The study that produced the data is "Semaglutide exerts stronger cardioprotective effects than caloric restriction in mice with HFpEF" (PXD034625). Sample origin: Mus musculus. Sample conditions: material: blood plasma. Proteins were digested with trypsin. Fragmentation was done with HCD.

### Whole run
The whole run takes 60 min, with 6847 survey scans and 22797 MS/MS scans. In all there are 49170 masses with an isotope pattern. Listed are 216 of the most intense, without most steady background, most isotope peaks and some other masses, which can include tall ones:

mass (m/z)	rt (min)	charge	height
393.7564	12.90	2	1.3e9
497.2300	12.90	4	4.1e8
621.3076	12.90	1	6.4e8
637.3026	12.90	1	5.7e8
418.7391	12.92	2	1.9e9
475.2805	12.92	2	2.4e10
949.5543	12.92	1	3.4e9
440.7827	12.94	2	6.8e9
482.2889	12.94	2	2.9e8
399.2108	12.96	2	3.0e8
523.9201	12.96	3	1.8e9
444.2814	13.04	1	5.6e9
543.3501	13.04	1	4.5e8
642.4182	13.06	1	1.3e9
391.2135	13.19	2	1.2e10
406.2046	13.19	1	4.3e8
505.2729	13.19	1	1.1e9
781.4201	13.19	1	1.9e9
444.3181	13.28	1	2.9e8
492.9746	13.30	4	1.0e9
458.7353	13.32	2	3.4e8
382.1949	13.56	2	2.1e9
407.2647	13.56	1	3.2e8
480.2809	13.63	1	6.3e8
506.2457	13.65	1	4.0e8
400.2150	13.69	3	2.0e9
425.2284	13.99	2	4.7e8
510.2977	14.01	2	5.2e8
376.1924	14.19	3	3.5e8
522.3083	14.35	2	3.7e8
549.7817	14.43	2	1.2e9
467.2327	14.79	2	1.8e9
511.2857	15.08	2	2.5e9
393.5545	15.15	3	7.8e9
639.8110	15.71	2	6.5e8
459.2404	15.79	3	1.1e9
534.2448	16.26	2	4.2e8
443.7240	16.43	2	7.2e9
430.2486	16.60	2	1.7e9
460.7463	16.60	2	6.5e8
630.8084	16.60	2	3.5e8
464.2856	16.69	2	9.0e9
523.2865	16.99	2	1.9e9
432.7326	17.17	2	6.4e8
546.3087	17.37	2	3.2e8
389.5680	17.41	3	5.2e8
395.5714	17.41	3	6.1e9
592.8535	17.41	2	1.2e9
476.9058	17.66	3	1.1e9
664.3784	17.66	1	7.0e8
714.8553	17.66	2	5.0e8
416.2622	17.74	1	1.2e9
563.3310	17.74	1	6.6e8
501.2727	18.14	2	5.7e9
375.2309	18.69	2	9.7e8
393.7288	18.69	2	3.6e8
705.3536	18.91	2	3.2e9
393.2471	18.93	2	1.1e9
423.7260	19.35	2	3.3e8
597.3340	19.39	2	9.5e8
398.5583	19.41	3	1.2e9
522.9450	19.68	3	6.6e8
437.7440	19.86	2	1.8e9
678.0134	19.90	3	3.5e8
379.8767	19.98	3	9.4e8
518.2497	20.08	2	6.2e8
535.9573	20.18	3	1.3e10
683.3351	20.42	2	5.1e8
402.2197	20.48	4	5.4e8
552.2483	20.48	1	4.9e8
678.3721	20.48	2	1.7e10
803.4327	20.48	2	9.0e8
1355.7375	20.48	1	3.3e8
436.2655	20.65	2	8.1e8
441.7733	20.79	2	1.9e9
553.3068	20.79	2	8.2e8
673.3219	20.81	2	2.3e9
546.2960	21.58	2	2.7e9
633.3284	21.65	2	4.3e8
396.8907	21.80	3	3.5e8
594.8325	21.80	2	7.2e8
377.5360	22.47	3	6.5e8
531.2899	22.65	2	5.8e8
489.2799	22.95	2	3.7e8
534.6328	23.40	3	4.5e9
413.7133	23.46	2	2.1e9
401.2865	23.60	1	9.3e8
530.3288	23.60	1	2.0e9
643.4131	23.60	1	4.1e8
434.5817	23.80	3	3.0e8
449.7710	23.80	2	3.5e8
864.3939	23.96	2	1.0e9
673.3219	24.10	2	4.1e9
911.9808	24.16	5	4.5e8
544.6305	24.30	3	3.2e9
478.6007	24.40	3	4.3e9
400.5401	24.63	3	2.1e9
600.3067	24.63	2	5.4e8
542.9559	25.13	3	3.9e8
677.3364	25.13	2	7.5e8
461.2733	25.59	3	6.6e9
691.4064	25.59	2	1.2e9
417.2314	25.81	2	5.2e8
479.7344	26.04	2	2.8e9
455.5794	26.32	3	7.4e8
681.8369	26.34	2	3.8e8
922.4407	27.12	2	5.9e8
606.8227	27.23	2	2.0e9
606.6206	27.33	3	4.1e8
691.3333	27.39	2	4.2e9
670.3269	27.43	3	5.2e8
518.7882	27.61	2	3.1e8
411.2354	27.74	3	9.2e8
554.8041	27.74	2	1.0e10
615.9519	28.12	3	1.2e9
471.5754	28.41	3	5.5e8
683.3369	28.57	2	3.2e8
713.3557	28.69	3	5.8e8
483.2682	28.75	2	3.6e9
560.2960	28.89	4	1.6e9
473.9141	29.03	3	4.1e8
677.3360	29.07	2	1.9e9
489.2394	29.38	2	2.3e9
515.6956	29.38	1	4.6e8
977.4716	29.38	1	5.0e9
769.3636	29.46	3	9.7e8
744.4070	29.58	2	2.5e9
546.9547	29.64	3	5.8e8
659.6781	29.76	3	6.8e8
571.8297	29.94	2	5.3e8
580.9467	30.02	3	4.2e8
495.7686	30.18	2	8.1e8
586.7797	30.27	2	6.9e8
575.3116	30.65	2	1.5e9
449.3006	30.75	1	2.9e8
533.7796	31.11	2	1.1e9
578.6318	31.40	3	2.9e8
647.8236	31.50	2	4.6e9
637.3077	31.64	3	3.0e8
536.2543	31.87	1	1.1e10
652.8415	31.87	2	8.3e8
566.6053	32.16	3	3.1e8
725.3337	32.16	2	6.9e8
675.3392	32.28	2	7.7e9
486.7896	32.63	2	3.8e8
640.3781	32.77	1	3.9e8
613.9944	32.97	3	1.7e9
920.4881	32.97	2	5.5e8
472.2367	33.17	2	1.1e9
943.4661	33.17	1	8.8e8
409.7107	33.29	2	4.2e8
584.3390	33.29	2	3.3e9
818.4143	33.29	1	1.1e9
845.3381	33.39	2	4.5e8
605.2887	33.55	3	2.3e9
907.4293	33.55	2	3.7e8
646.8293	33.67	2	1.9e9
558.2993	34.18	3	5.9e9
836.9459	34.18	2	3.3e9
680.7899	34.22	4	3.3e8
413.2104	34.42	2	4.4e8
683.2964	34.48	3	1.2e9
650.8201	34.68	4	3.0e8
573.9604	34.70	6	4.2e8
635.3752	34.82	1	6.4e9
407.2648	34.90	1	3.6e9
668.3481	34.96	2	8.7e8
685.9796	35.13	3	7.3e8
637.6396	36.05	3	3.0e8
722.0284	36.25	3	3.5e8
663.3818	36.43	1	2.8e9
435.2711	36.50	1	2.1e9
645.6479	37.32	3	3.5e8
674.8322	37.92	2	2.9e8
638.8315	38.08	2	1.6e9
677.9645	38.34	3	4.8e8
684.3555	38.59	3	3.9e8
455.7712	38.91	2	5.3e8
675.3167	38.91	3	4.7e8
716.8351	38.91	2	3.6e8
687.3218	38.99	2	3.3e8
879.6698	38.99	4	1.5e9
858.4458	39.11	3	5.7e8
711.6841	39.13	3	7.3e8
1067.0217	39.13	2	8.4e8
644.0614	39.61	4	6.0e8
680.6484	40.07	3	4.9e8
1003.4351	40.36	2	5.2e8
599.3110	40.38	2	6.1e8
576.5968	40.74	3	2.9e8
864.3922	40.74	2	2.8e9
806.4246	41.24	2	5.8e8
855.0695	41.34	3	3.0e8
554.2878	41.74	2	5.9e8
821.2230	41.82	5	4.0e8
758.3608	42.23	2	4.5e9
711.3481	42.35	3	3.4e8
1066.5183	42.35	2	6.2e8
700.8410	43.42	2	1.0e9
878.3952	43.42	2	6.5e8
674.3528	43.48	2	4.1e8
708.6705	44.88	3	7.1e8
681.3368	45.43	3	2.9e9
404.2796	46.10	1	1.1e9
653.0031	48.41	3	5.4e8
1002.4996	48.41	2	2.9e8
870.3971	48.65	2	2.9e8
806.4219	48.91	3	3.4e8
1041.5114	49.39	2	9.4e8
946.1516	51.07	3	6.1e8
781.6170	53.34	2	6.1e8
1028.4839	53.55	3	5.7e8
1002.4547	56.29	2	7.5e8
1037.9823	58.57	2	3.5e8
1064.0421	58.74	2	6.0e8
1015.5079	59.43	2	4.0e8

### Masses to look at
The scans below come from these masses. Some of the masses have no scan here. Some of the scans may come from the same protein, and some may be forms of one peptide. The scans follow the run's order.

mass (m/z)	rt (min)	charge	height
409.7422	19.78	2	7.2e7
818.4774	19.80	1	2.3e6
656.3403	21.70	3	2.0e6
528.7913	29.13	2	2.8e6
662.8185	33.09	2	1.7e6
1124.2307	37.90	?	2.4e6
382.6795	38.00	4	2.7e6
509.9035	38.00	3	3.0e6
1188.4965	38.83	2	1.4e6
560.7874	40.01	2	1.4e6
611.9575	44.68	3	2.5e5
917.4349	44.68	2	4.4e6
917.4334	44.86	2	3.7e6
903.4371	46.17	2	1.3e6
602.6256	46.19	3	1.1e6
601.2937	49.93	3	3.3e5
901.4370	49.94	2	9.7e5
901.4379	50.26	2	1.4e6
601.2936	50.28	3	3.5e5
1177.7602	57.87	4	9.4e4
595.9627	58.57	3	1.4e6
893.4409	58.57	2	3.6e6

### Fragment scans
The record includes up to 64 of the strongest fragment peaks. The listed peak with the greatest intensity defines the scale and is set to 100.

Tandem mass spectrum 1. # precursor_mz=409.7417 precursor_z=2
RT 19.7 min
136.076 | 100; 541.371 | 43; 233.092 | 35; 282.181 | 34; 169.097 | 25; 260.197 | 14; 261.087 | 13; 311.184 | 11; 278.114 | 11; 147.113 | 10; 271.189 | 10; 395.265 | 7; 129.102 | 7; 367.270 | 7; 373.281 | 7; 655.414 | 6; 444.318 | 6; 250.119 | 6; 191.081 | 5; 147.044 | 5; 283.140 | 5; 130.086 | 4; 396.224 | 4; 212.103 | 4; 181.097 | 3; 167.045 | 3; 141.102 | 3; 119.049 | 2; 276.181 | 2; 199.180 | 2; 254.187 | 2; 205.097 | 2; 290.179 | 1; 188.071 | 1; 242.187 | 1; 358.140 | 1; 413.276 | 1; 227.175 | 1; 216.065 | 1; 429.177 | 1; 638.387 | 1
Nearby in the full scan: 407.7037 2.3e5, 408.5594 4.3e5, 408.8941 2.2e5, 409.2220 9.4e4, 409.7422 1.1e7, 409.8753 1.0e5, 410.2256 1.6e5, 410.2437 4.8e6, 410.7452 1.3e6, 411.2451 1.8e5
ID: YNPAIIK - 99%
Peak assignments: y1-18 at 129.102, y1-17 at 130.086, Y immonium at 136.076, int. PA-28 at 141.102, y1 at 147.113, int. PA at 169.097, int. II-28 at 199.180, int. NP at 212.103, int. II at 227.175, y2-18 at 242.187, a2 at 250.119, y2 at 260.197, b2-17 at 261.087, y5(2+) at 271.189, b2 at 278.114, int. PAI at 282.181, int. NPA at 283.140, b3-17 at 358.140, y3 at 373.281, int. PAII at 395.265, int. NPAI at 396.224, b4-17 at 429.177, y4 at 444.318, y5 at 541.371, y6-17 at 638.387, y6 at 655.414

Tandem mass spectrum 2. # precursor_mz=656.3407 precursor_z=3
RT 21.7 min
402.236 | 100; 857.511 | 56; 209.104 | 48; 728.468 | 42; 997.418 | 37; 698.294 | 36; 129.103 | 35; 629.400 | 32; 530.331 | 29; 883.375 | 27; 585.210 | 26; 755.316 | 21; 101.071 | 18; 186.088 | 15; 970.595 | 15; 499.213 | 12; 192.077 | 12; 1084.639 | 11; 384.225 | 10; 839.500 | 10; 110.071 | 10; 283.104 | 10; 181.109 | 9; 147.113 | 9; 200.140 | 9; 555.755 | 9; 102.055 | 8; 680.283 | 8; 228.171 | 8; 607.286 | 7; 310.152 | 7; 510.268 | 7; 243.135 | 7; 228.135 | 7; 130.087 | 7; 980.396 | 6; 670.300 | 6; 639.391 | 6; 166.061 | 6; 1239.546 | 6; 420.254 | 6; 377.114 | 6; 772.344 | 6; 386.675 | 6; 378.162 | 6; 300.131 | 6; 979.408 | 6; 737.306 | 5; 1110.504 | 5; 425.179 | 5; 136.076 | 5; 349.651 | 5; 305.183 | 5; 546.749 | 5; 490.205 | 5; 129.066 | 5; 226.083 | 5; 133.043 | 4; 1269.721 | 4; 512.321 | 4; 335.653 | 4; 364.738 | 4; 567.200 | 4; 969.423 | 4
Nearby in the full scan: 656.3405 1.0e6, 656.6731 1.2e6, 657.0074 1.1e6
ID: AHTDC[Carbamidomethyl]LGQNLEVVKPGTK - 99%
Peak assignments: Q immonium at 101.071, E immonium at 102.055, H immonium at 110.071, y1-18 at 129.103, y1-17 at 130.087, C(cam) immonium at 133.043, y1 at 147.113, a2 at 181.109, int. GQ at 186.088, int. NL-28 at 200.140, b2 at 209.104, int. NL at 228.135, int. VK at 228.171, int. LE at 243.135, int. GQN at 300.131, y3 at 305.183, b3 at 310.152, b6(2+) at 349.651, y7(2+) at 364.738, int. TDC[Carbamidomethyl] at 377.114, b7(2+) at 378.162, y4-18 at 384.225, y4 at 402.236, y8-18(2+) at 420.254, b4 at 425.179, b9-18(2+) at 490.205, b9(2+) at 499.213, y5-18 at 512.321, y5 at 530.331, b10-18(2+) at 546.749, b10(2+) at 555.755, b5-18 at 567.200, b5 at 585.210, y6 at 629.400, a6 at 670.300, b6-18 at 680.283, b6 at 698.294, y7 at 728.468, b7-18 at 737.306, b7 at 755.316, y8-18 at 839.500, y8 at 857.511, b8 at 883.375, a9 at 969.423, y9 at 970.595, b9-18 at 979.408, b9-17 at 980.396, b9 at 997.418, y10 at 1084.639, b10 at 1110.504, b11 at 1239.546, y12 at 1269.721

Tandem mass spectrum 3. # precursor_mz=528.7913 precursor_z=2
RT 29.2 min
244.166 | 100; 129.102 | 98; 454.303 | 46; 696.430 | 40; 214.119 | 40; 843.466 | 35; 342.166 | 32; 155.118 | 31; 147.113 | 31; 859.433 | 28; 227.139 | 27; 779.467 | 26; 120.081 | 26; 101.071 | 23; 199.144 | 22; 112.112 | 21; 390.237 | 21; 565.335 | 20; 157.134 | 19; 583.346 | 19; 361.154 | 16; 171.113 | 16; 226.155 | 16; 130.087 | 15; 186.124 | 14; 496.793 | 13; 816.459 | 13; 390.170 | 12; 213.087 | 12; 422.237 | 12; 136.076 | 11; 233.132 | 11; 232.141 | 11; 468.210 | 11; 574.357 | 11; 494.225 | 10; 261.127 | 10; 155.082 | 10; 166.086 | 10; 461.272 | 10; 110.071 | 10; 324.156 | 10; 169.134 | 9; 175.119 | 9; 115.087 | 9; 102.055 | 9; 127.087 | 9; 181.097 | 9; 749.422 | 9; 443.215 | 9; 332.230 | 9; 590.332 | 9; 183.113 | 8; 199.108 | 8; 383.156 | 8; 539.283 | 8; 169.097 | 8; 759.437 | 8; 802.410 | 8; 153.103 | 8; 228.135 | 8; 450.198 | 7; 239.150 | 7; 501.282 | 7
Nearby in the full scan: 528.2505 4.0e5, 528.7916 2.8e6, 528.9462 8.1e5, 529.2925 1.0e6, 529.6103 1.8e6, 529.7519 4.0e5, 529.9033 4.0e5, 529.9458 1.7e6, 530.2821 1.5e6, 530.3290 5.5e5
ID: GGVM[Oxidation]IEPLPK - 99%
Peak assignments: E immonium at 102.055, y1-18 at 129.102, y1-17 at 130.087, y1 at 147.113, a3 at 186.124, b3 at 214.119, y2-18 at 226.155, y2-17 at 227.139, y2 at 244.166, b4 at 361.154, int. M[Oxidation]IE at 390.170, y7-64(2+) at 390.237, y7(2+) at 422.237, y4 at 454.303, precursor-64(2+) at 496.793, b6-64 at 539.283, y5-18 at 565.335, y5 at 583.346, y6 at 696.430, b8-64 at 749.422, y7-64 at 779.467, y7 at 843.466

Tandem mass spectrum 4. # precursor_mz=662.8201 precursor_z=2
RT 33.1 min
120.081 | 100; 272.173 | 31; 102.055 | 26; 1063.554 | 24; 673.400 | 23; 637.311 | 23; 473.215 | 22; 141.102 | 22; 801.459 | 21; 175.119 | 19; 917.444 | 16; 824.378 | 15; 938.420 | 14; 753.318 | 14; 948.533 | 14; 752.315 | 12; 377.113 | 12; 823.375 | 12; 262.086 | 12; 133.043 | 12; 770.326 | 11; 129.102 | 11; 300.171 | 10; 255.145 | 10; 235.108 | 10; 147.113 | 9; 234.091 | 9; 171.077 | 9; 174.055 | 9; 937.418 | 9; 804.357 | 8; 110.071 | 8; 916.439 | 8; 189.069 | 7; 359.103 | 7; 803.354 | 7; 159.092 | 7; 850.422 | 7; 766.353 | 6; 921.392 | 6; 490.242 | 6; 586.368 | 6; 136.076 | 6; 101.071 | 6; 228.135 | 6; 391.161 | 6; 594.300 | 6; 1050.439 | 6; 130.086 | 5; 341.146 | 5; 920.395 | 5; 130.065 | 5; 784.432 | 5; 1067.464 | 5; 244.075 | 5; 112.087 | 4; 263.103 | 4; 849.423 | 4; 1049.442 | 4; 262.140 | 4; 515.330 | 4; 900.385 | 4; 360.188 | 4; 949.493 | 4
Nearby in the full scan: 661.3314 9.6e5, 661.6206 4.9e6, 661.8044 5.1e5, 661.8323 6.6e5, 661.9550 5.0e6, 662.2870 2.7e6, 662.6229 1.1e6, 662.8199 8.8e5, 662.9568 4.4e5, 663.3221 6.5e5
ID: C[Carbamidomethyl]TDFQSANLLR - 99%
Peak assignments: Q immonium at 101.071, R-17 immonium at 112.087, F immonium at 120.081, a1 at 133.043, y1 at 175.119, a2 at 234.091, b2-18 at 244.075, b2 at 262.086, b3-18 at 359.103, b3 at 377.113, int. DFQ at 391.161, y4 at 515.330, y5 at 586.368, y6 at 673.400, y7-17 at 784.432, y7 at 801.459, y8 at 948.533, y9 at 1063.554

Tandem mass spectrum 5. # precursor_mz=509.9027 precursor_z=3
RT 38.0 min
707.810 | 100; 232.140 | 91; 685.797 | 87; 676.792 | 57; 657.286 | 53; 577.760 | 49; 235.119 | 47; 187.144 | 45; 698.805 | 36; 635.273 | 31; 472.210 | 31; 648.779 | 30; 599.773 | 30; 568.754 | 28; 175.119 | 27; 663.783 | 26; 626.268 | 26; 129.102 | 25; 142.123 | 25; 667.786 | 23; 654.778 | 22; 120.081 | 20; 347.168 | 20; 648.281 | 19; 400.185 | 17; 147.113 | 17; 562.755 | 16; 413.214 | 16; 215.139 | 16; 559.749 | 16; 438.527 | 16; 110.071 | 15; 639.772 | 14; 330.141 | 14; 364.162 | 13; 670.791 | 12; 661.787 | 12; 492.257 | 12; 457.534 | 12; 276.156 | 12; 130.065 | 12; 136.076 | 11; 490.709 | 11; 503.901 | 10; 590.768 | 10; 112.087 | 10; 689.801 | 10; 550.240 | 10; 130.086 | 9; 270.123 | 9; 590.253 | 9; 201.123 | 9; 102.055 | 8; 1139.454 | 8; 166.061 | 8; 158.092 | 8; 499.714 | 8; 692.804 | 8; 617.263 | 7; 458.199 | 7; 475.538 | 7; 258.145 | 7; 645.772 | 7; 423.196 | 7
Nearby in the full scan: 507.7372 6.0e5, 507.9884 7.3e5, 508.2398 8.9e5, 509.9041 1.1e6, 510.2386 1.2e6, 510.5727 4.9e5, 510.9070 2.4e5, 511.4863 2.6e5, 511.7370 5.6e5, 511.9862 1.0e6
ID: ITDVTSGLLGGEDGR plus a calcium ion in place of two protons (+37.947 Da), site not determined - 90%
Peak assignments: R-17 immonium at 112.087, y1-17 at 158.092, y1 at 175.119, a2 at 187.144, b2 at 215.139, y2 at 232.140, int. SGL at 258.145, y3-17 at 330.141, y3 at 347.168, y12(3+) at 400.185, y13(3+) at 438.527, y14(3+) at 472.210, y10-18(2+) at 490.709, y10(2+) at 499.714, precursor-18(3+) at 503.901, y11(2+) at 550.240, y12-18(2+) at 590.768, y12(2+) at 599.773, y13-18(2+) at 648.281, y13-17(2+) at 648.779, y13(2+) at 657.286, y14-18(2+) at 698.805, y14(2+) at 707.810

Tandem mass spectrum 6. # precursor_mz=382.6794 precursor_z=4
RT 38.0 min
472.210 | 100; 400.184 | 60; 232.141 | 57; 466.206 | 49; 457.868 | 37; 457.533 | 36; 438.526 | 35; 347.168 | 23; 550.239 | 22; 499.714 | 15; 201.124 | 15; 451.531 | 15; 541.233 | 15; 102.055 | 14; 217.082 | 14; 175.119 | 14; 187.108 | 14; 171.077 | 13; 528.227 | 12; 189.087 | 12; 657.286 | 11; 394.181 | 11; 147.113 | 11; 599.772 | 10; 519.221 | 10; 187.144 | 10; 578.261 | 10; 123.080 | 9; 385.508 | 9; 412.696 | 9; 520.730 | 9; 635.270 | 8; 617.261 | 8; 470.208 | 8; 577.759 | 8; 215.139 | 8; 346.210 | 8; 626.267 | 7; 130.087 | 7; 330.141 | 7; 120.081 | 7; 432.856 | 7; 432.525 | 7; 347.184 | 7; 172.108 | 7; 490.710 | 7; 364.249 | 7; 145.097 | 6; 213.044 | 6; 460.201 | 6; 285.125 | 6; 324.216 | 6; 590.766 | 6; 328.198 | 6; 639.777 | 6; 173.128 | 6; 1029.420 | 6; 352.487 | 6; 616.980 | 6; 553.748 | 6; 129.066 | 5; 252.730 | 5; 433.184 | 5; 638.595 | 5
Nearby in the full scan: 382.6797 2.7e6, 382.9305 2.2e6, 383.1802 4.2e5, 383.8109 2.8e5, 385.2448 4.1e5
Same neutral mass as scan 5, in a different charge state and at about the same time. Shared peaks include that scan's b2, y1, y2, y3, y10(2+), y11(2+), y12(2+) and y13(2+).
ID: ITDVTSGLLGGEDGR + a calcium ion in place of two protons (+37.947 Da) (site open) - 90%
Peak assignments: y1 at 175.119, a2 at 187.144, b2 at 215.139, y2 at 232.141, y3-17 at 330.141, y3 at 347.168, y10-18(2+) at 490.710, y10(2+) at 499.714, y11-18(2+) at 541.233, y11(2+) at 550.239, y12-18(2+) at 590.766, y12(2+) at 599.772, y13(2+) at 657.286

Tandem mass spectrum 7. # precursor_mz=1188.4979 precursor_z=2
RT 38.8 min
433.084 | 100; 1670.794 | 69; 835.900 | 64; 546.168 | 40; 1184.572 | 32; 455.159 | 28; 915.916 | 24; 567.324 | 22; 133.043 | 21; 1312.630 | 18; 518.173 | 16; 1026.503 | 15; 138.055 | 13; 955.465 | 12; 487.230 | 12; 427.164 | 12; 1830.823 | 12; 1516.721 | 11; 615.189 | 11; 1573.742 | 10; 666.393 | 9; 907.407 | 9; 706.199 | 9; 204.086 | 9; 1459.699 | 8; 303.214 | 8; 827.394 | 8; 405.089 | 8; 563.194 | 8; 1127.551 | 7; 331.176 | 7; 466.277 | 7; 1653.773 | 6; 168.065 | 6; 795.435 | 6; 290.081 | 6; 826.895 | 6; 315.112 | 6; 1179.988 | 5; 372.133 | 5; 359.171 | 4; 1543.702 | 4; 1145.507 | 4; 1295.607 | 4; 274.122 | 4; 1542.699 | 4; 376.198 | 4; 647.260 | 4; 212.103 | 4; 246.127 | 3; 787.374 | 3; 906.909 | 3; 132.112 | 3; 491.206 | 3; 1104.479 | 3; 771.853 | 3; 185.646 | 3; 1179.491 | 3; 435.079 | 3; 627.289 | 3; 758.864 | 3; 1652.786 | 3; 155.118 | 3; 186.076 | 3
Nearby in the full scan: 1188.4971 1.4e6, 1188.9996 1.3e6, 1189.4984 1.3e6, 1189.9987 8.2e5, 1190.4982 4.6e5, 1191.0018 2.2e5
ID: not identified

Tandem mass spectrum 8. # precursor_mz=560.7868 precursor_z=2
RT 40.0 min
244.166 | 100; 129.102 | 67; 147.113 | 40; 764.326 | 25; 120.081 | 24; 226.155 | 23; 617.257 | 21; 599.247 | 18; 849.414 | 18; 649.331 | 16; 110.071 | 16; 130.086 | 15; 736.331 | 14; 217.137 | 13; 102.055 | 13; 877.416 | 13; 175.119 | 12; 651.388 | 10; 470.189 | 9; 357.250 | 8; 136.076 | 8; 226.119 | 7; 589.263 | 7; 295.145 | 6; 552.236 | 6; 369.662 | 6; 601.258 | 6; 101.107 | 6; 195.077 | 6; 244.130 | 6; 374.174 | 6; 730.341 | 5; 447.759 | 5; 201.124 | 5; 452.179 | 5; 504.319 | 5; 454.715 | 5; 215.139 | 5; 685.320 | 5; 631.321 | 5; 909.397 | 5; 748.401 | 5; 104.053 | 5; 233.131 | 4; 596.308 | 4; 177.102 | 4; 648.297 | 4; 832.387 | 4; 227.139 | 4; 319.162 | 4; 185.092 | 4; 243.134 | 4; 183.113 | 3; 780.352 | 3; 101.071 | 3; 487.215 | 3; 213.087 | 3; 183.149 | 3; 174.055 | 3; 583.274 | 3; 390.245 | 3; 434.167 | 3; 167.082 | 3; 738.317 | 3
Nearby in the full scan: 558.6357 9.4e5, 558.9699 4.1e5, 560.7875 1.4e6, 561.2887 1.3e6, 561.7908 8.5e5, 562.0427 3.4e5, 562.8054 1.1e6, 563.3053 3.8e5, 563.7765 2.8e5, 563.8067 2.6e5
ID: [Gln->pyro-Glu]-QDDKFFLPK - 99%
Peak assignments: Q immonium at 101.071, K immonium at 101.107, F immonium at 120.081, y1-18 at 129.102, y1-17 at 130.086, y1 at 147.113, y2-18 at 226.155, y2-17 at 227.139, int. DK at 244.130, y2 at 244.166, int. FF at 295.145, y3 at 357.250, y6(2+) at 390.245, y7(2+) at 447.759, b4-18 at 452.179, b4 at 470.189, y4 at 504.319, a5 at 589.263, b5-18 at 599.247, b5 at 617.257, y5 at 651.388, a6 at 736.331, b6 at 764.326, a7 at 849.414, b7 at 877.416

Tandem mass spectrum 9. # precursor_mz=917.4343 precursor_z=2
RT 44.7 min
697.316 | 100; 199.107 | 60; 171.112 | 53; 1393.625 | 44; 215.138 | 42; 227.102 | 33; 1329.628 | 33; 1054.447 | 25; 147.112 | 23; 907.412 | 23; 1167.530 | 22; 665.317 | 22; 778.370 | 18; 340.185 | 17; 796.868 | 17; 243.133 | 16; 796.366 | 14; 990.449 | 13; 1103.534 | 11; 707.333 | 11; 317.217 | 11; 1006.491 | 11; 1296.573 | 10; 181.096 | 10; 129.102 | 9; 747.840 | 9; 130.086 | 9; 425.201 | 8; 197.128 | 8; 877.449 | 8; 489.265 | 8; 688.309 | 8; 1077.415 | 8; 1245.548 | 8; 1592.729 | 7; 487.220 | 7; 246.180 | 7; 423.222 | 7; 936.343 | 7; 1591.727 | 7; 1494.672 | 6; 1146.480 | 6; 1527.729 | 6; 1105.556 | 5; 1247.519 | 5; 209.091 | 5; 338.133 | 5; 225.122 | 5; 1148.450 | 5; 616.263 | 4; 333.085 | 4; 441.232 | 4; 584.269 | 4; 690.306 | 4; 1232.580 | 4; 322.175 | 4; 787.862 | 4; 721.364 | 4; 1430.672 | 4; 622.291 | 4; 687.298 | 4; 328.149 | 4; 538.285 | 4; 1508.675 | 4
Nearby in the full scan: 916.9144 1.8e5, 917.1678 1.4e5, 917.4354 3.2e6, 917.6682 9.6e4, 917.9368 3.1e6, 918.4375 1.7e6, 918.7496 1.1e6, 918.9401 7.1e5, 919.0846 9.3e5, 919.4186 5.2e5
ID: ELPTPELM[Oxidation]EAW[Dioxidation]GDAVK - 90%
Peak assignments: y1-18 at 129.102, y1-17 at 130.086, y1 at 147.112, int. AV at 171.112, int. PT-18 at 181.096, int. PT at 199.107, int. PE-18 at 209.091, a2 at 215.138, b2-18 at 225.122, int. PE at 227.102, b2 at 243.133, y2 at 246.180, y3 at 317.217, b3-18 at 322.175, int. TPE at 328.149, b3 at 340.185, b4-18 at 423.222, int. PTPE at 425.201, b4 at 441.232, int. PELM[Oxidation] at 487.220, y5 at 489.265, b5 at 538.285, y10(2+) at 584.269, int. PELM[Oxidation]E at 616.263, y12-64(2+) at 665.317, int. PELM[Oxidation]EA at 687.298, y12-18(2+) at 688.309, y6-17 at 690.306, y12(2+) at 697.316, y6 at 707.333, y13(2+) at 747.840, y7 at 778.370, y14(2+) at 796.366, y14(2+) isotope at 796.868, y8 at 907.412, y9-64 at 990.449, y9 at 1054.447, y10-64 at 1103.534, y10 at 1167.530, y11-64 at 1232.580, y11 at 1296.573, y12-64 at 1329.628, y12 at 1393.625, y13-64 at 1430.672, y13 at 1494.672, y14-64 at 1527.729, y14 at 1591.727, y14 isotope at 1592.729

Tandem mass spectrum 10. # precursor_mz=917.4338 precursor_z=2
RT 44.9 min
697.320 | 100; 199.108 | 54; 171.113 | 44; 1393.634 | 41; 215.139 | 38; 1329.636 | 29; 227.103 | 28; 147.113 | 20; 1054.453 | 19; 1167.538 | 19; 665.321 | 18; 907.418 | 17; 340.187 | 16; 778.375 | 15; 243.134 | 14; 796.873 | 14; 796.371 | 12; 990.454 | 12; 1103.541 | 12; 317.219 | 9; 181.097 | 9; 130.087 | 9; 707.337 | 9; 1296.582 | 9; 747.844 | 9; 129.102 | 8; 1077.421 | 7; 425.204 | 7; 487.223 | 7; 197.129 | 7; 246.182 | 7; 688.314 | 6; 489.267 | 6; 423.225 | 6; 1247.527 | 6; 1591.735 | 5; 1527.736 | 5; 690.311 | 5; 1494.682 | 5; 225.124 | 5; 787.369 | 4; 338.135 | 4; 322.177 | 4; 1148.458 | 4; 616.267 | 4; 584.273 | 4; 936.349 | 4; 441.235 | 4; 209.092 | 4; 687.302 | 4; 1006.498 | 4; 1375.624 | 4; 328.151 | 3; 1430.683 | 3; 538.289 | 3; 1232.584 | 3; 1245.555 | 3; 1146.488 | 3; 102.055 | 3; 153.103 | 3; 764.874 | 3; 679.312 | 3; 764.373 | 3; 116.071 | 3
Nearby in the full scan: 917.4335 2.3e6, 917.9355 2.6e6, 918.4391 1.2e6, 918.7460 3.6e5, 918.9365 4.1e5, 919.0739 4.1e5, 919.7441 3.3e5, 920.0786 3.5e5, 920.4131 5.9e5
The same precursor as scan 9 and at about the same time. Recurring here: that scan's y10(2+), y11, y12, y12(2+), y13, y13(2+), y14 and y14(2+).
ID: ELPTPELM[Oxidation]EAW[Dioxidation]GDAVK - 90%
Peak assignments: a1 at 102.055, y1-18 at 129.102, y1-17 at 130.087, y1 at 147.113, int. AV at 171.113, int. PT-18 at 181.097, int. PT at 199.108, int. PE-18 at 209.092, a2 at 215.139, b2-18 at 225.124, int. PE at 227.103, b2 at 243.134, y2 at 246.182, y3 at 317.219, b3-18 at 322.177, int. TPE at 328.151, b3 at 340.187, b4-18 at 423.225, int. PTPE at 425.204, b4 at 441.235, int. PELM[Oxidation] at 487.223, y5 at 489.267, b5 at 538.289, y10(2+) at 584.273, int. PELM[Oxidation]E at 616.267, y12-64(2+) at 665.321, int. PELM[Oxidation]EA at 687.302, y12-18(2+) at 688.314, y6-17 at 690.311, y12(2+) at 697.320, y6 at 707.337, y13(2+) at 747.844, y14-64(2+) at 764.373, y14-64(2+) isotope at 764.874, y7 at 778.375, y14-18(2+) at 787.369, y14(2+) at 796.371, y14(2+) isotope at 796.873, y8 at 907.418, y9-64 at 990.454, y9 at 1054.453, y10-64 at 1103.541, y10 at 1167.538, y11-64 at 1232.584, y11 at 1296.582, y12-64 at 1329.636, y12-18 at 1375.624, y12 at 1393.634, y13-64 at 1430.683, y13 at 1494.682, y14-64 at 1527.736, y14 at 1591.735

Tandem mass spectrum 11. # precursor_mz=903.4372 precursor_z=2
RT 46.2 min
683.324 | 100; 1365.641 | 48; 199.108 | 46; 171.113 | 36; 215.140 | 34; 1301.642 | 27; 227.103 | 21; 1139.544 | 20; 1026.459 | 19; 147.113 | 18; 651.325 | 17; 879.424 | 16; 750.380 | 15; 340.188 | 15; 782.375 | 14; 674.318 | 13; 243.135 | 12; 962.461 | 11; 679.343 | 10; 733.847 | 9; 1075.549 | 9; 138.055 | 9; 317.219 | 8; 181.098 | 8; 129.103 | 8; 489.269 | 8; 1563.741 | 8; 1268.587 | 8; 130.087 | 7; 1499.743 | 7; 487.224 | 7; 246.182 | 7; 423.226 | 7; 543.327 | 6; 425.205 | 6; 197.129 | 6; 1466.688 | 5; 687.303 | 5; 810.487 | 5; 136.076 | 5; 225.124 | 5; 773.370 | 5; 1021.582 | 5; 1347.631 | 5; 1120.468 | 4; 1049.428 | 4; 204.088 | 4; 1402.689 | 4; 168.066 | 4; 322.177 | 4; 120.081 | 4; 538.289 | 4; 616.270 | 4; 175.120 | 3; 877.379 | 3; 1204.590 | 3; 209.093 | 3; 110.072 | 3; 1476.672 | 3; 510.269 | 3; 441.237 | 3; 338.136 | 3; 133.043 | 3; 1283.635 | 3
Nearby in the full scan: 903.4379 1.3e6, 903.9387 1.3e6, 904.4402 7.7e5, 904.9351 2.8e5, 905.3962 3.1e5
Against scan 10, this peptide measures about 27.99 Da lighter. Shared peaks include scan 10's b2, b3, b4, b5, y1, y2, y3 and y5. Moved by the same mass: scan 10's y6 to 679.343, y7 to 750.380, y8 to 879.424, y9 to 1026.459, y10 to 1139.544.
ID: ELPTPELM[Oxidation]EAW[Trp->Kynurenin]GDAVK - 90%
Peak assignments: y1-18 at 129.103, y1-17 at 130.087, y1 at 147.113, int. AV at 171.113, int. PT-18 at 181.098, int. PT at 199.108, int. PE-18 at 209.093, a2 at 215.140, b2-18 at 225.124, int. PE at 227.103, b2 at 243.135, y2 at 246.182, y3 at 317.219, b3-18 at 322.177, b3 at 340.188, b4-18 at 423.226, int. PTPE at 425.205, b4 at 441.237, int. PELM[Oxidation] at 487.224, y5 at 489.269, b5 at 538.289, int. PELM[Oxidation]E at 616.270, y12-64(2+) at 651.325, y12-18(2+) at 674.318, y6 at 679.343, y12(2+) at 683.324, int. PELM[Oxidation]EA at 687.303, y13(2+) at 733.847, y7 at 750.380, y14-18(2+) at 773.370, y14(2+) at 782.375, y8 at 879.424, y9-64 at 962.461, y9 at 1026.459, y10-64 at 1075.549, y10 at 1139.544, y11-64 at 1204.590, y11 at 1268.587, y12-64 at 1301.642, y12-18 at 1347.631, y12 at 1365.641, y13-64 at 1402.689, y13 at 1466.688, y14-64 at 1499.743, y14 at 1563.741

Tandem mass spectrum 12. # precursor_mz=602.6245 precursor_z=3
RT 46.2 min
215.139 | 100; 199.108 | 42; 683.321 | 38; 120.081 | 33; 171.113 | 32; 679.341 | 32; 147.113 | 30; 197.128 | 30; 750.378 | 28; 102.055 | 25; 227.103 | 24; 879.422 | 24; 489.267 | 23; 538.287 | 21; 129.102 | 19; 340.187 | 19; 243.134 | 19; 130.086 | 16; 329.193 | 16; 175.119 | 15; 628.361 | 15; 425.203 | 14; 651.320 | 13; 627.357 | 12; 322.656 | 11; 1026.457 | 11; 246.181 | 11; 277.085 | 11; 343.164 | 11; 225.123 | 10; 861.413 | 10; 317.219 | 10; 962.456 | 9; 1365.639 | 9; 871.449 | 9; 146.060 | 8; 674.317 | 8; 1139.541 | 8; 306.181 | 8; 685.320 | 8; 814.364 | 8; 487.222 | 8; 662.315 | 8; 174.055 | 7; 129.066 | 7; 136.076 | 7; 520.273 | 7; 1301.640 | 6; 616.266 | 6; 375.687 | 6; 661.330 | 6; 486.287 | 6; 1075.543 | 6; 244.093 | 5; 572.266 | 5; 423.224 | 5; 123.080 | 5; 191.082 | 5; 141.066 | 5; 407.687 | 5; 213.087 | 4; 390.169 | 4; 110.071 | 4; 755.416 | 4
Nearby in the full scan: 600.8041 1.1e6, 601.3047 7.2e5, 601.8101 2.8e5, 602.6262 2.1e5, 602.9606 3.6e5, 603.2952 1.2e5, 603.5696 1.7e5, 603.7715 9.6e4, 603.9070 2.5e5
The same neutral mass as scan 11, at another charge and at about the same time. Shared peaks include scan 11's y5, y6, y7, y8, y9, y10, y12 and y12(2+).
ID: ELPTPELM[Oxidation]EAW[Trp->Kynurenin]GDAVK - 90%
Peak assignments: a1 at 102.055, y1-18 at 129.102, y1-17 at 130.086, y1 at 147.113, int. AV at 171.113, int. PT at 199.108, a2 at 215.139, b2-18 at 225.123, int. PE at 227.103, b2 at 243.134, int. GDA at 244.093, y2 at 246.181, int. M[Oxidation]E at 277.085, y3 at 317.219, b3 at 340.187, int. GDAV at 343.164, int. ELM[Oxidation] at 390.169, b4-18 at 423.224, int. PTPE at 425.203, int. PELM[Oxidation] at 487.222, y5 at 489.267, b5-18 at 520.273, b5 at 538.287, int. PELM[Oxidation]E at 616.266, y12-64(2+) at 651.320, y6-18 at 661.330, y6-17 at 662.315, y12-18(2+) at 674.317, y6 at 679.341, y12(2+) at 683.321, int. PTPELM[Oxidation] at 685.320, y7 at 750.378, y8-18 at 861.413, y8 at 879.422, y9-64 at 962.456, y9 at 1026.457, y10-64 at 1075.543, y10 at 1139.541, y12-64 at 1301.640, y12 at 1365.639

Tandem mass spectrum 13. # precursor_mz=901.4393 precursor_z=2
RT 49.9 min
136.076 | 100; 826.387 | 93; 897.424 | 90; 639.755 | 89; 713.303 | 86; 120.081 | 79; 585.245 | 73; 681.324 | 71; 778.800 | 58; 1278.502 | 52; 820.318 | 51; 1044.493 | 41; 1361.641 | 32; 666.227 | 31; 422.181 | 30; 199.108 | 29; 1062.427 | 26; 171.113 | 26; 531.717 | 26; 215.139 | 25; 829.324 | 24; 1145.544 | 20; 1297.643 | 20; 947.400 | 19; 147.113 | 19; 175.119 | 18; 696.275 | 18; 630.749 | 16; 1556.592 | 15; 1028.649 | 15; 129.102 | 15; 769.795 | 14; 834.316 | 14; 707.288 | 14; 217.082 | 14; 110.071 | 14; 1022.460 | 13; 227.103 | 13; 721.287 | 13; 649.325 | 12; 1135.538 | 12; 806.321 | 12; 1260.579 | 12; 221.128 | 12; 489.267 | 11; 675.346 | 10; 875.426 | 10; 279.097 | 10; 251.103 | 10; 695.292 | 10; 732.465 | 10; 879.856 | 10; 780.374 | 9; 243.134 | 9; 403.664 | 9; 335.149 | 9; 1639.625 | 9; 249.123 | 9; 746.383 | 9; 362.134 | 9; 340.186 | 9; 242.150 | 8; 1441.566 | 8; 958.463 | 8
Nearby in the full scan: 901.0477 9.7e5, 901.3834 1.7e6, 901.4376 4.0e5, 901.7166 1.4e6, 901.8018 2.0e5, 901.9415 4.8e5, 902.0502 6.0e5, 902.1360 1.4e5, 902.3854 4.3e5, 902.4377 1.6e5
Against scan 12, this peptide measures about 3.99 Da lighter. Shared peaks include scan 12's b2, b3, y1 and y5. Moved by the same mass: scan 12's y6 to 675.346, y7 to 746.383, y8 to 875.426, y9 to 1022.460, y10 to 1135.538.
ID: ELPTPELM[Oxidation]EAWGDAVK - 99%
Peak assignments: y1-18 at 129.102, y1 at 147.113, a2 at 215.139, b2 at 243.134, b3 at 340.186, y5 at 489.267, b6-18 at 649.325, y6 at 675.346, y12(2+) at 681.324, y7 at 746.383, y14(2+) at 780.374, y8 at 875.426, y9-64 at 958.463, y9 at 1022.460, y10 at 1135.538, y12-64 at 1297.643, y12 at 1361.641

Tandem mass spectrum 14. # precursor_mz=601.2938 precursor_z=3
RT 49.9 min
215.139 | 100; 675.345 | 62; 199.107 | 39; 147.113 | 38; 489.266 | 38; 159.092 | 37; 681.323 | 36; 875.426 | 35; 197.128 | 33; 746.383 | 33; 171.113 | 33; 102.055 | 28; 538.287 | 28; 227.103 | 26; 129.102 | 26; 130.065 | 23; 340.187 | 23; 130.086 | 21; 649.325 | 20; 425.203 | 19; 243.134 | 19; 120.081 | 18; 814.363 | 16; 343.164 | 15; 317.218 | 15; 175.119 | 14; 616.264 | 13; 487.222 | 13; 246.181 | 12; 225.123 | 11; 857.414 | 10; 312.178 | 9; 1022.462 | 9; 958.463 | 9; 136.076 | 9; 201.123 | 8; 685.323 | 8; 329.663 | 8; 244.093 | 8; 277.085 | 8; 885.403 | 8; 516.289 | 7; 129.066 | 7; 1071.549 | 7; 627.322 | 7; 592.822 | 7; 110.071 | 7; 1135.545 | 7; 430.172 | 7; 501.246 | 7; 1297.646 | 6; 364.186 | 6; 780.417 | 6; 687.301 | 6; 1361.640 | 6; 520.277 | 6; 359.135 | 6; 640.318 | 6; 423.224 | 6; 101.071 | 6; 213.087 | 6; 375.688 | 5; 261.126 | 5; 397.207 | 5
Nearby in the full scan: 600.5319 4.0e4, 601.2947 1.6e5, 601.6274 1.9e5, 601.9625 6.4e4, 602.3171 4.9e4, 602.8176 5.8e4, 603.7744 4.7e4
Same neutral mass as scan 13, in a different charge state and at about the same time. The peaks in common include that scan's y5, y6, y7, y8, y9, y10, y12 and y12(2+).
ID: ELPTPELM[Oxidation]EAWGDAVK - 99%
Peak assignments: a1 at 102.055, y1-18 at 129.102, y1-17 at 130.086, y1 at 147.113, W immonium at 159.092, int. AV at 171.113, int. PT at 199.107, a2 at 215.139, b2-18 at 225.123, int. PE at 227.103, b2 at 243.134, int. GDA at 244.093, y2 at 246.181, int. LM[Oxidation] at 261.126, int. M[Oxidation]E at 277.085, y3 at 317.218, y6-17(2+) at 329.663, b3 at 340.187, int. GDAV at 343.164, int. WGD at 359.135, b4-18 at 423.224, int. PTPE at 425.203, int. AWGD at 430.172, int. PELM[Oxidation] at 487.222, y5 at 489.266, b5-18 at 520.277, b5 at 538.287, int. PELM[Oxidation]E at 616.264, b6-18 at 649.325, y6 at 675.345, y12(2+) at 681.323, int. PTPELM[Oxidation] at 685.323, int. PELM[Oxidation]EA at 687.301, y7 at 746.383, b7 at 780.417, y8-18 at 857.414, y8 at 875.426, y9-64 at 958.463, y9 at 1022.462, y10-64 at 1071.549, y10 at 1135.545, y12-64 at 1297.646, y12 at 1361.640

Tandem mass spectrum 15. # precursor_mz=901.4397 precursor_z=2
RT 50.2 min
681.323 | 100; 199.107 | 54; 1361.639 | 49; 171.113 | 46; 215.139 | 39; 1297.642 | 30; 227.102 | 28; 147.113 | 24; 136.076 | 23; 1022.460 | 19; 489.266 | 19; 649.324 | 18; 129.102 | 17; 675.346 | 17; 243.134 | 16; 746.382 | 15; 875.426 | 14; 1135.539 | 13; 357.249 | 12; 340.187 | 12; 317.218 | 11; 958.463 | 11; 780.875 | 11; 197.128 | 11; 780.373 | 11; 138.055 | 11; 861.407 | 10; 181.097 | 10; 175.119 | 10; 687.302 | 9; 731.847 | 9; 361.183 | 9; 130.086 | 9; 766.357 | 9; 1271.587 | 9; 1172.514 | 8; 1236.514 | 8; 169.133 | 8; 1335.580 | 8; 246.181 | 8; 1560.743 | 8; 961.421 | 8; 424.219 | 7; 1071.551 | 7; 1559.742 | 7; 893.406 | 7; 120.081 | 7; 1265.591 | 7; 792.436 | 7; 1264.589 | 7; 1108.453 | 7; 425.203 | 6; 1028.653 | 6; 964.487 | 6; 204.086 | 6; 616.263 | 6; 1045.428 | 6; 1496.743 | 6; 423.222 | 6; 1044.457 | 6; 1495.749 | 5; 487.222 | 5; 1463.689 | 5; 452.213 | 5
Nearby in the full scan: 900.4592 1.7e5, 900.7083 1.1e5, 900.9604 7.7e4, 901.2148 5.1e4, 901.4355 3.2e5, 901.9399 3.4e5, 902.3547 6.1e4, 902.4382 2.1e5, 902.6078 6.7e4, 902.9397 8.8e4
Same precursor as scan 13 and at about the same time. Recurring here: that scan's y6, y7, y8, y9, y10, y12, y12(2+) and y14(2+).
ID: ELPTPELM[Oxidation]EAWGDAVK - 99%
Peak assignments: y1-18 at 129.102, y1-17 at 130.086, y1 at 147.113, int. AV at 171.113, int. PT-18 at 181.097, int. PT at 199.107, a2 at 215.139, int. PE at 227.102, b2 at 243.134, y2 at 246.181, y3 at 317.218, b3 at 340.187, b4-18 at 423.222, int. PTPE at 425.203, int. PELM[Oxidation] at 487.222, y5 at 489.266, int. PELM[Oxidation]E at 616.263, b6-18 at 649.324, y6 at 675.346, y12(2+) at 681.323, int. PELM[Oxidation]EA at 687.302, y13(2+) at 731.847, y7 at 746.382, y14(2+) at 780.373, y14(2+) isotope at 780.875, y8 at 875.426, y9-64 at 958.463, y9 at 1022.460, y10-64 at 1071.551, y10 at 1135.539, y11 at 1264.589, y11 isotope at 1265.591, y12-64 at 1297.642, y12 at 1361.639, y14-64 at 1495.749, y14-64 isotope at 1496.743, y14 at 1559.742, y14 isotope at 1560.743

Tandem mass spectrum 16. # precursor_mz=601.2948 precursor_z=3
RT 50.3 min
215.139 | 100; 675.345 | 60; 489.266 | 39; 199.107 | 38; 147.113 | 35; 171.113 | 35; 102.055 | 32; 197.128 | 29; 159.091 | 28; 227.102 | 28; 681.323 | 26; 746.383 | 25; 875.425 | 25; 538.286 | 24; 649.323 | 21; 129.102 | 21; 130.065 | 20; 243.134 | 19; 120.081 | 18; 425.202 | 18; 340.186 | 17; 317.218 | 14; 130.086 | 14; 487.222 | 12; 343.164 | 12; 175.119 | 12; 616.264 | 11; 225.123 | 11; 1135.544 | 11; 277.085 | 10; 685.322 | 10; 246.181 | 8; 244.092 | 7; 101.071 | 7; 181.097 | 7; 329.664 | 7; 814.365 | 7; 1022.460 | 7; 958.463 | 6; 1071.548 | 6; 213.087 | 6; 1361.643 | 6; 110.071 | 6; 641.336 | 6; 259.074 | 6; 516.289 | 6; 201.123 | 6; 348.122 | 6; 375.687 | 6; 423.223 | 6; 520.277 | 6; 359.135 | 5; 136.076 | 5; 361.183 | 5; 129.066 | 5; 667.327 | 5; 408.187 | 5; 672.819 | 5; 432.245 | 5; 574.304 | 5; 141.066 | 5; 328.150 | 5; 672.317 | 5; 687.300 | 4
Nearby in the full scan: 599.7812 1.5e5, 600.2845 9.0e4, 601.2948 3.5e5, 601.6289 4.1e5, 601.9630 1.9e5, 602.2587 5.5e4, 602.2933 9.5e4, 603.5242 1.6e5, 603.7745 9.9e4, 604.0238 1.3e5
Same neutral mass as scan 13, at another charge and at about the same time. Shared peaks include that scan's y5, y6, y7, y8, y9, y10, y12 and y12(2+).
ID: ELPTPELM[Oxidation]EAWGDAVK - 99%
Peak assignments: a1 at 102.055, y1-18 at 129.102, y1-17 at 130.086, y1 at 147.113, W immonium at 159.091, int. AV at 171.113, int. PT-18 at 181.097, int. PT at 199.107, a2 at 215.139, b2-18 at 225.123, int. PE at 227.102, b2 at 243.134, int. GDA at 244.092, y2 at 246.181, int. M[Oxidation]E-18 at 259.074, int. M[Oxidation]E at 277.085, y3 at 317.218, int. TPE at 328.150, y6-17(2+) at 329.664, b3 at 340.186, int. M[Oxidation]EA at 348.122, int. WGD at 359.135, b4-18 at 423.223, int. PTPE at 425.202, y4 at 432.245, int. PELM[Oxidation] at 487.222, y5 at 489.266, b5-18 at 520.277, b5 at 538.286, int. PELM[Oxidation]E at 616.264, b6-18 at 649.323, b6 at 667.327, y12-18(2+) at 672.317, y12-18(2+) isotope at 672.819, y6 at 675.345, y12(2+) at 681.323, int. PTPELM[Oxidation] at 685.322, int. PELM[Oxidation]EA at 687.300, y7 at 746.383, y8 at 875.425, y9-64 at 958.463, y9 at 1022.460, y10-64 at 1071.548, y10 at 1135.544, y12 at 1361.643

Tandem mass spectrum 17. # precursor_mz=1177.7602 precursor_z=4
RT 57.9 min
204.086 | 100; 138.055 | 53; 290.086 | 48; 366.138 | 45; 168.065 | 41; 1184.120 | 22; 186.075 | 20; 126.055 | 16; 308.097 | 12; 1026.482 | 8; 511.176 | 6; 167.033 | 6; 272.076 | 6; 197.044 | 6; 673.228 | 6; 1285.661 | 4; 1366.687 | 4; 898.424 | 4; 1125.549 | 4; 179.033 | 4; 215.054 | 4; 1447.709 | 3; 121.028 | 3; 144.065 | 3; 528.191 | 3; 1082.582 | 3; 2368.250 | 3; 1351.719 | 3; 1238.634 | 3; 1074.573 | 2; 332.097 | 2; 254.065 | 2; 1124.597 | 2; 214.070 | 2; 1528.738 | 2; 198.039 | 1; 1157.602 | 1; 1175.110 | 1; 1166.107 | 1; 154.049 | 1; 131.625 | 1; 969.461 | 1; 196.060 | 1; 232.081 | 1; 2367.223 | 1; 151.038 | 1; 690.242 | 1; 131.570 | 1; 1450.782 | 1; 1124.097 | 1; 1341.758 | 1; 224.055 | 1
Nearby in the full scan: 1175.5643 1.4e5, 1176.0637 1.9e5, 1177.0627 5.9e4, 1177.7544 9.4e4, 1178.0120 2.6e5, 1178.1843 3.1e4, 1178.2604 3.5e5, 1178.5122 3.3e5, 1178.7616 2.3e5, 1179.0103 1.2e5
ID: VN[Glycan:HexNAc4Hex5NeuGc3]GTLTQVLLVGAPTHDDVSK - 90%
Peak assignments: ox HexNAc fragment at 138.055, ox HexNAc fragment at 144.065, ox HexNAc-2H2O at 168.065, ox HexNAc-H2O at 186.075, ox HexNAc at 204.086, ox NeuGc-H2O at 290.086, ox NeuGc at 308.097, ox HexHexNAc at 366.138, ox Hex2HexNAc at 528.191, y8 at 898.424, y9 at 969.461, y10 at 1026.482, Y0(2+) at 1082.582, y11 at 1125.549, Y1(2+) at 1184.120, y12 at 1238.634, Y2(2+) at 1285.661, y13 at 1351.719, Y3(2+) at 1366.687, Y4(2+) at 1447.709, y14 at 1450.782, Y5(2+) at 1528.738, Y1 at 2367.223

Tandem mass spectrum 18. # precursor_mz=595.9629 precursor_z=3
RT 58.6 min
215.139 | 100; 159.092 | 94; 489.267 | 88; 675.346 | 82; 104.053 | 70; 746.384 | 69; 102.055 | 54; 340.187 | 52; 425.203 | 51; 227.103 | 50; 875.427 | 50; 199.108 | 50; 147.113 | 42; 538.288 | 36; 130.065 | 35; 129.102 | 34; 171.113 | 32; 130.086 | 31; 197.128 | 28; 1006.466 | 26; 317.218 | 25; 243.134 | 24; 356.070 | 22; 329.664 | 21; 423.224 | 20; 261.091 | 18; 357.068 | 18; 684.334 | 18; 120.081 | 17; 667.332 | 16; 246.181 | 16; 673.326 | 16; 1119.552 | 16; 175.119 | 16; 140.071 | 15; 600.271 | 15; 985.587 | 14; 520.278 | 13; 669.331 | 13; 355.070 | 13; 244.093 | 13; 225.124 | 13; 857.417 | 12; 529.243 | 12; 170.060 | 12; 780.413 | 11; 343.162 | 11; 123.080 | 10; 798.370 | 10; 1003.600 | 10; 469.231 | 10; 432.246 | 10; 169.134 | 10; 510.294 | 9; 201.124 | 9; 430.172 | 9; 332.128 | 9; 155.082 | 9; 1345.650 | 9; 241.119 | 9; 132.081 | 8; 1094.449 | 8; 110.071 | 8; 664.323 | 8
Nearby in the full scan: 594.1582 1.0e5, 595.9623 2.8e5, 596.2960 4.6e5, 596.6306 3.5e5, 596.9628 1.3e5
Relative to scan 14, the neutral mass is about 15.99 Da lighter. Recurring here: that scan's b7, y1, y2, y3, y5, y6, y7 and y8. Shifted by that mass, divided by the ion's charge: scan 14's y9 to 1006.466, y10 to 1119.552, y12 to 1345.650, y12(2+) to 673.326.
ID: ELPTPELMEAWGDAVK - 99%
Peak assignments: a1 at 102.055, M immonium at 104.053, y1-18 at 129.102, y1-17 at 130.086, y1 at 147.113, W immonium at 159.092, int. AV at 171.113, int. PT at 199.108, a2 at 215.139, b2-18 at 225.124, int. PE at 227.103, b2 at 243.134, int. GDA at 244.093, y2 at 246.181, int. ME at 261.091, y3 at 317.218, y6-17(2+) at 329.664, int. MEA at 332.128, b3 at 340.187, int. GDAV at 343.162, b4-18 at 423.224, int. PTPE at 425.203, int. AWGD at 430.172, y4 at 432.246, y5 at 489.267, a5 at 510.294, b5-18 at 520.278, b5 at 538.288, int. PELME at 600.271, y12-18(2+) at 664.323, b6 at 667.332, int. PTPELM at 669.331, y12(2+) at 673.326, y6 at 675.346, y7 at 746.384, b7 at 780.413, y8-18 at 857.417, y8 at 875.427, y9 at 1006.466, y10 at 1119.552, y12 at 1345.650

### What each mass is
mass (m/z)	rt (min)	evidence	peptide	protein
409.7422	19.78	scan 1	YNPAIIK	C8b
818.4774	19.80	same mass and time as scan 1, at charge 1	YNPAIIK	C8b
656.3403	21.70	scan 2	AHTDC[Carbamidomethyl]LGQNLEVVKPGTK	Tnfrsf21
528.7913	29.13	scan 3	GGVM[Oxidation]IEPLPK	Pla1a
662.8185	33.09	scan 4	C[Carbamidomethyl]TDFQSANLLR	Pla1a
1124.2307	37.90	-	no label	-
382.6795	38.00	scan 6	ITDVTSGLLGGEDGR, carrying a calcium ion in place of two protons (+37.947 Da) at an undetermined site	Gpld1
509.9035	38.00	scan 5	ITDVTSGLLGGEDGR with a calcium ion in place of two protons (+37.947 Da) (unlocalised)	Gpld1
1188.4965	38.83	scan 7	no label	-
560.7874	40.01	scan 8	[Gln->pyro-Glu]-QDDKFFLPK	Ide
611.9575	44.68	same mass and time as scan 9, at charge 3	ELPTPELM[Oxidation]EAW[Dioxidation]GDAVK	C8b
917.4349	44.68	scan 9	ELPTPELM[Oxidation]EAW[Dioxidation]GDAVK	C8b
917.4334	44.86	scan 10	ELPTPELM[Oxidation]EAW[Dioxidation]GDAVK	C8b
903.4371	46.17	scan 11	ELPTPELM[Oxidation]EAW[Trp->Kynurenin]GDAVK	C8b
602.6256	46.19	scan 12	ELPTPELM[Oxidation]EAW[Trp->Kynurenin]GDAVK	C8b
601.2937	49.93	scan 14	ELPTPELM[Oxidation]EAWGDAVK	C8b
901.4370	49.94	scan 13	ELPTPELM[Oxidation]EAWGDAVK	C8b
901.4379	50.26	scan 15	ELPTPELM[Oxidation]EAWGDAVK	C8b
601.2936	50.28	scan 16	ELPTPELM[Oxidation]EAWGDAVK	C8b
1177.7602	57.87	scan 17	VN[Glycan:HexNAc4Hex5NeuGc3]GTLTQVLLVGAPTHDDVSK	Gpld1
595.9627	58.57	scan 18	ELPTPELMEAWGDAVK	C8b
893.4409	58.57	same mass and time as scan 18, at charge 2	ELPTPELMEAWGDAVK	C8b

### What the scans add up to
- Scans 1, 9, 10, 11, 12, 13, 14, 15, 16 and 18: 2 peptides of Complement component C8 beta chain (C8b, Q8BH35). These scans cover residues 441-463 of its 589 residues.
- Scans 3 and 4: 2 peptides of Phospholipase A1 member A (Pla1a, Q8VI78). These scans cover residues 35-45 and 313-322 of its 456 residues.
- Scans 5, 6 and 17: 2 peptides of Phosphatidylinositol-glycan-specific phospholipase D (Gpld1, O70362). These scans cover residues 654-674 and 740-754 of its 837 residues.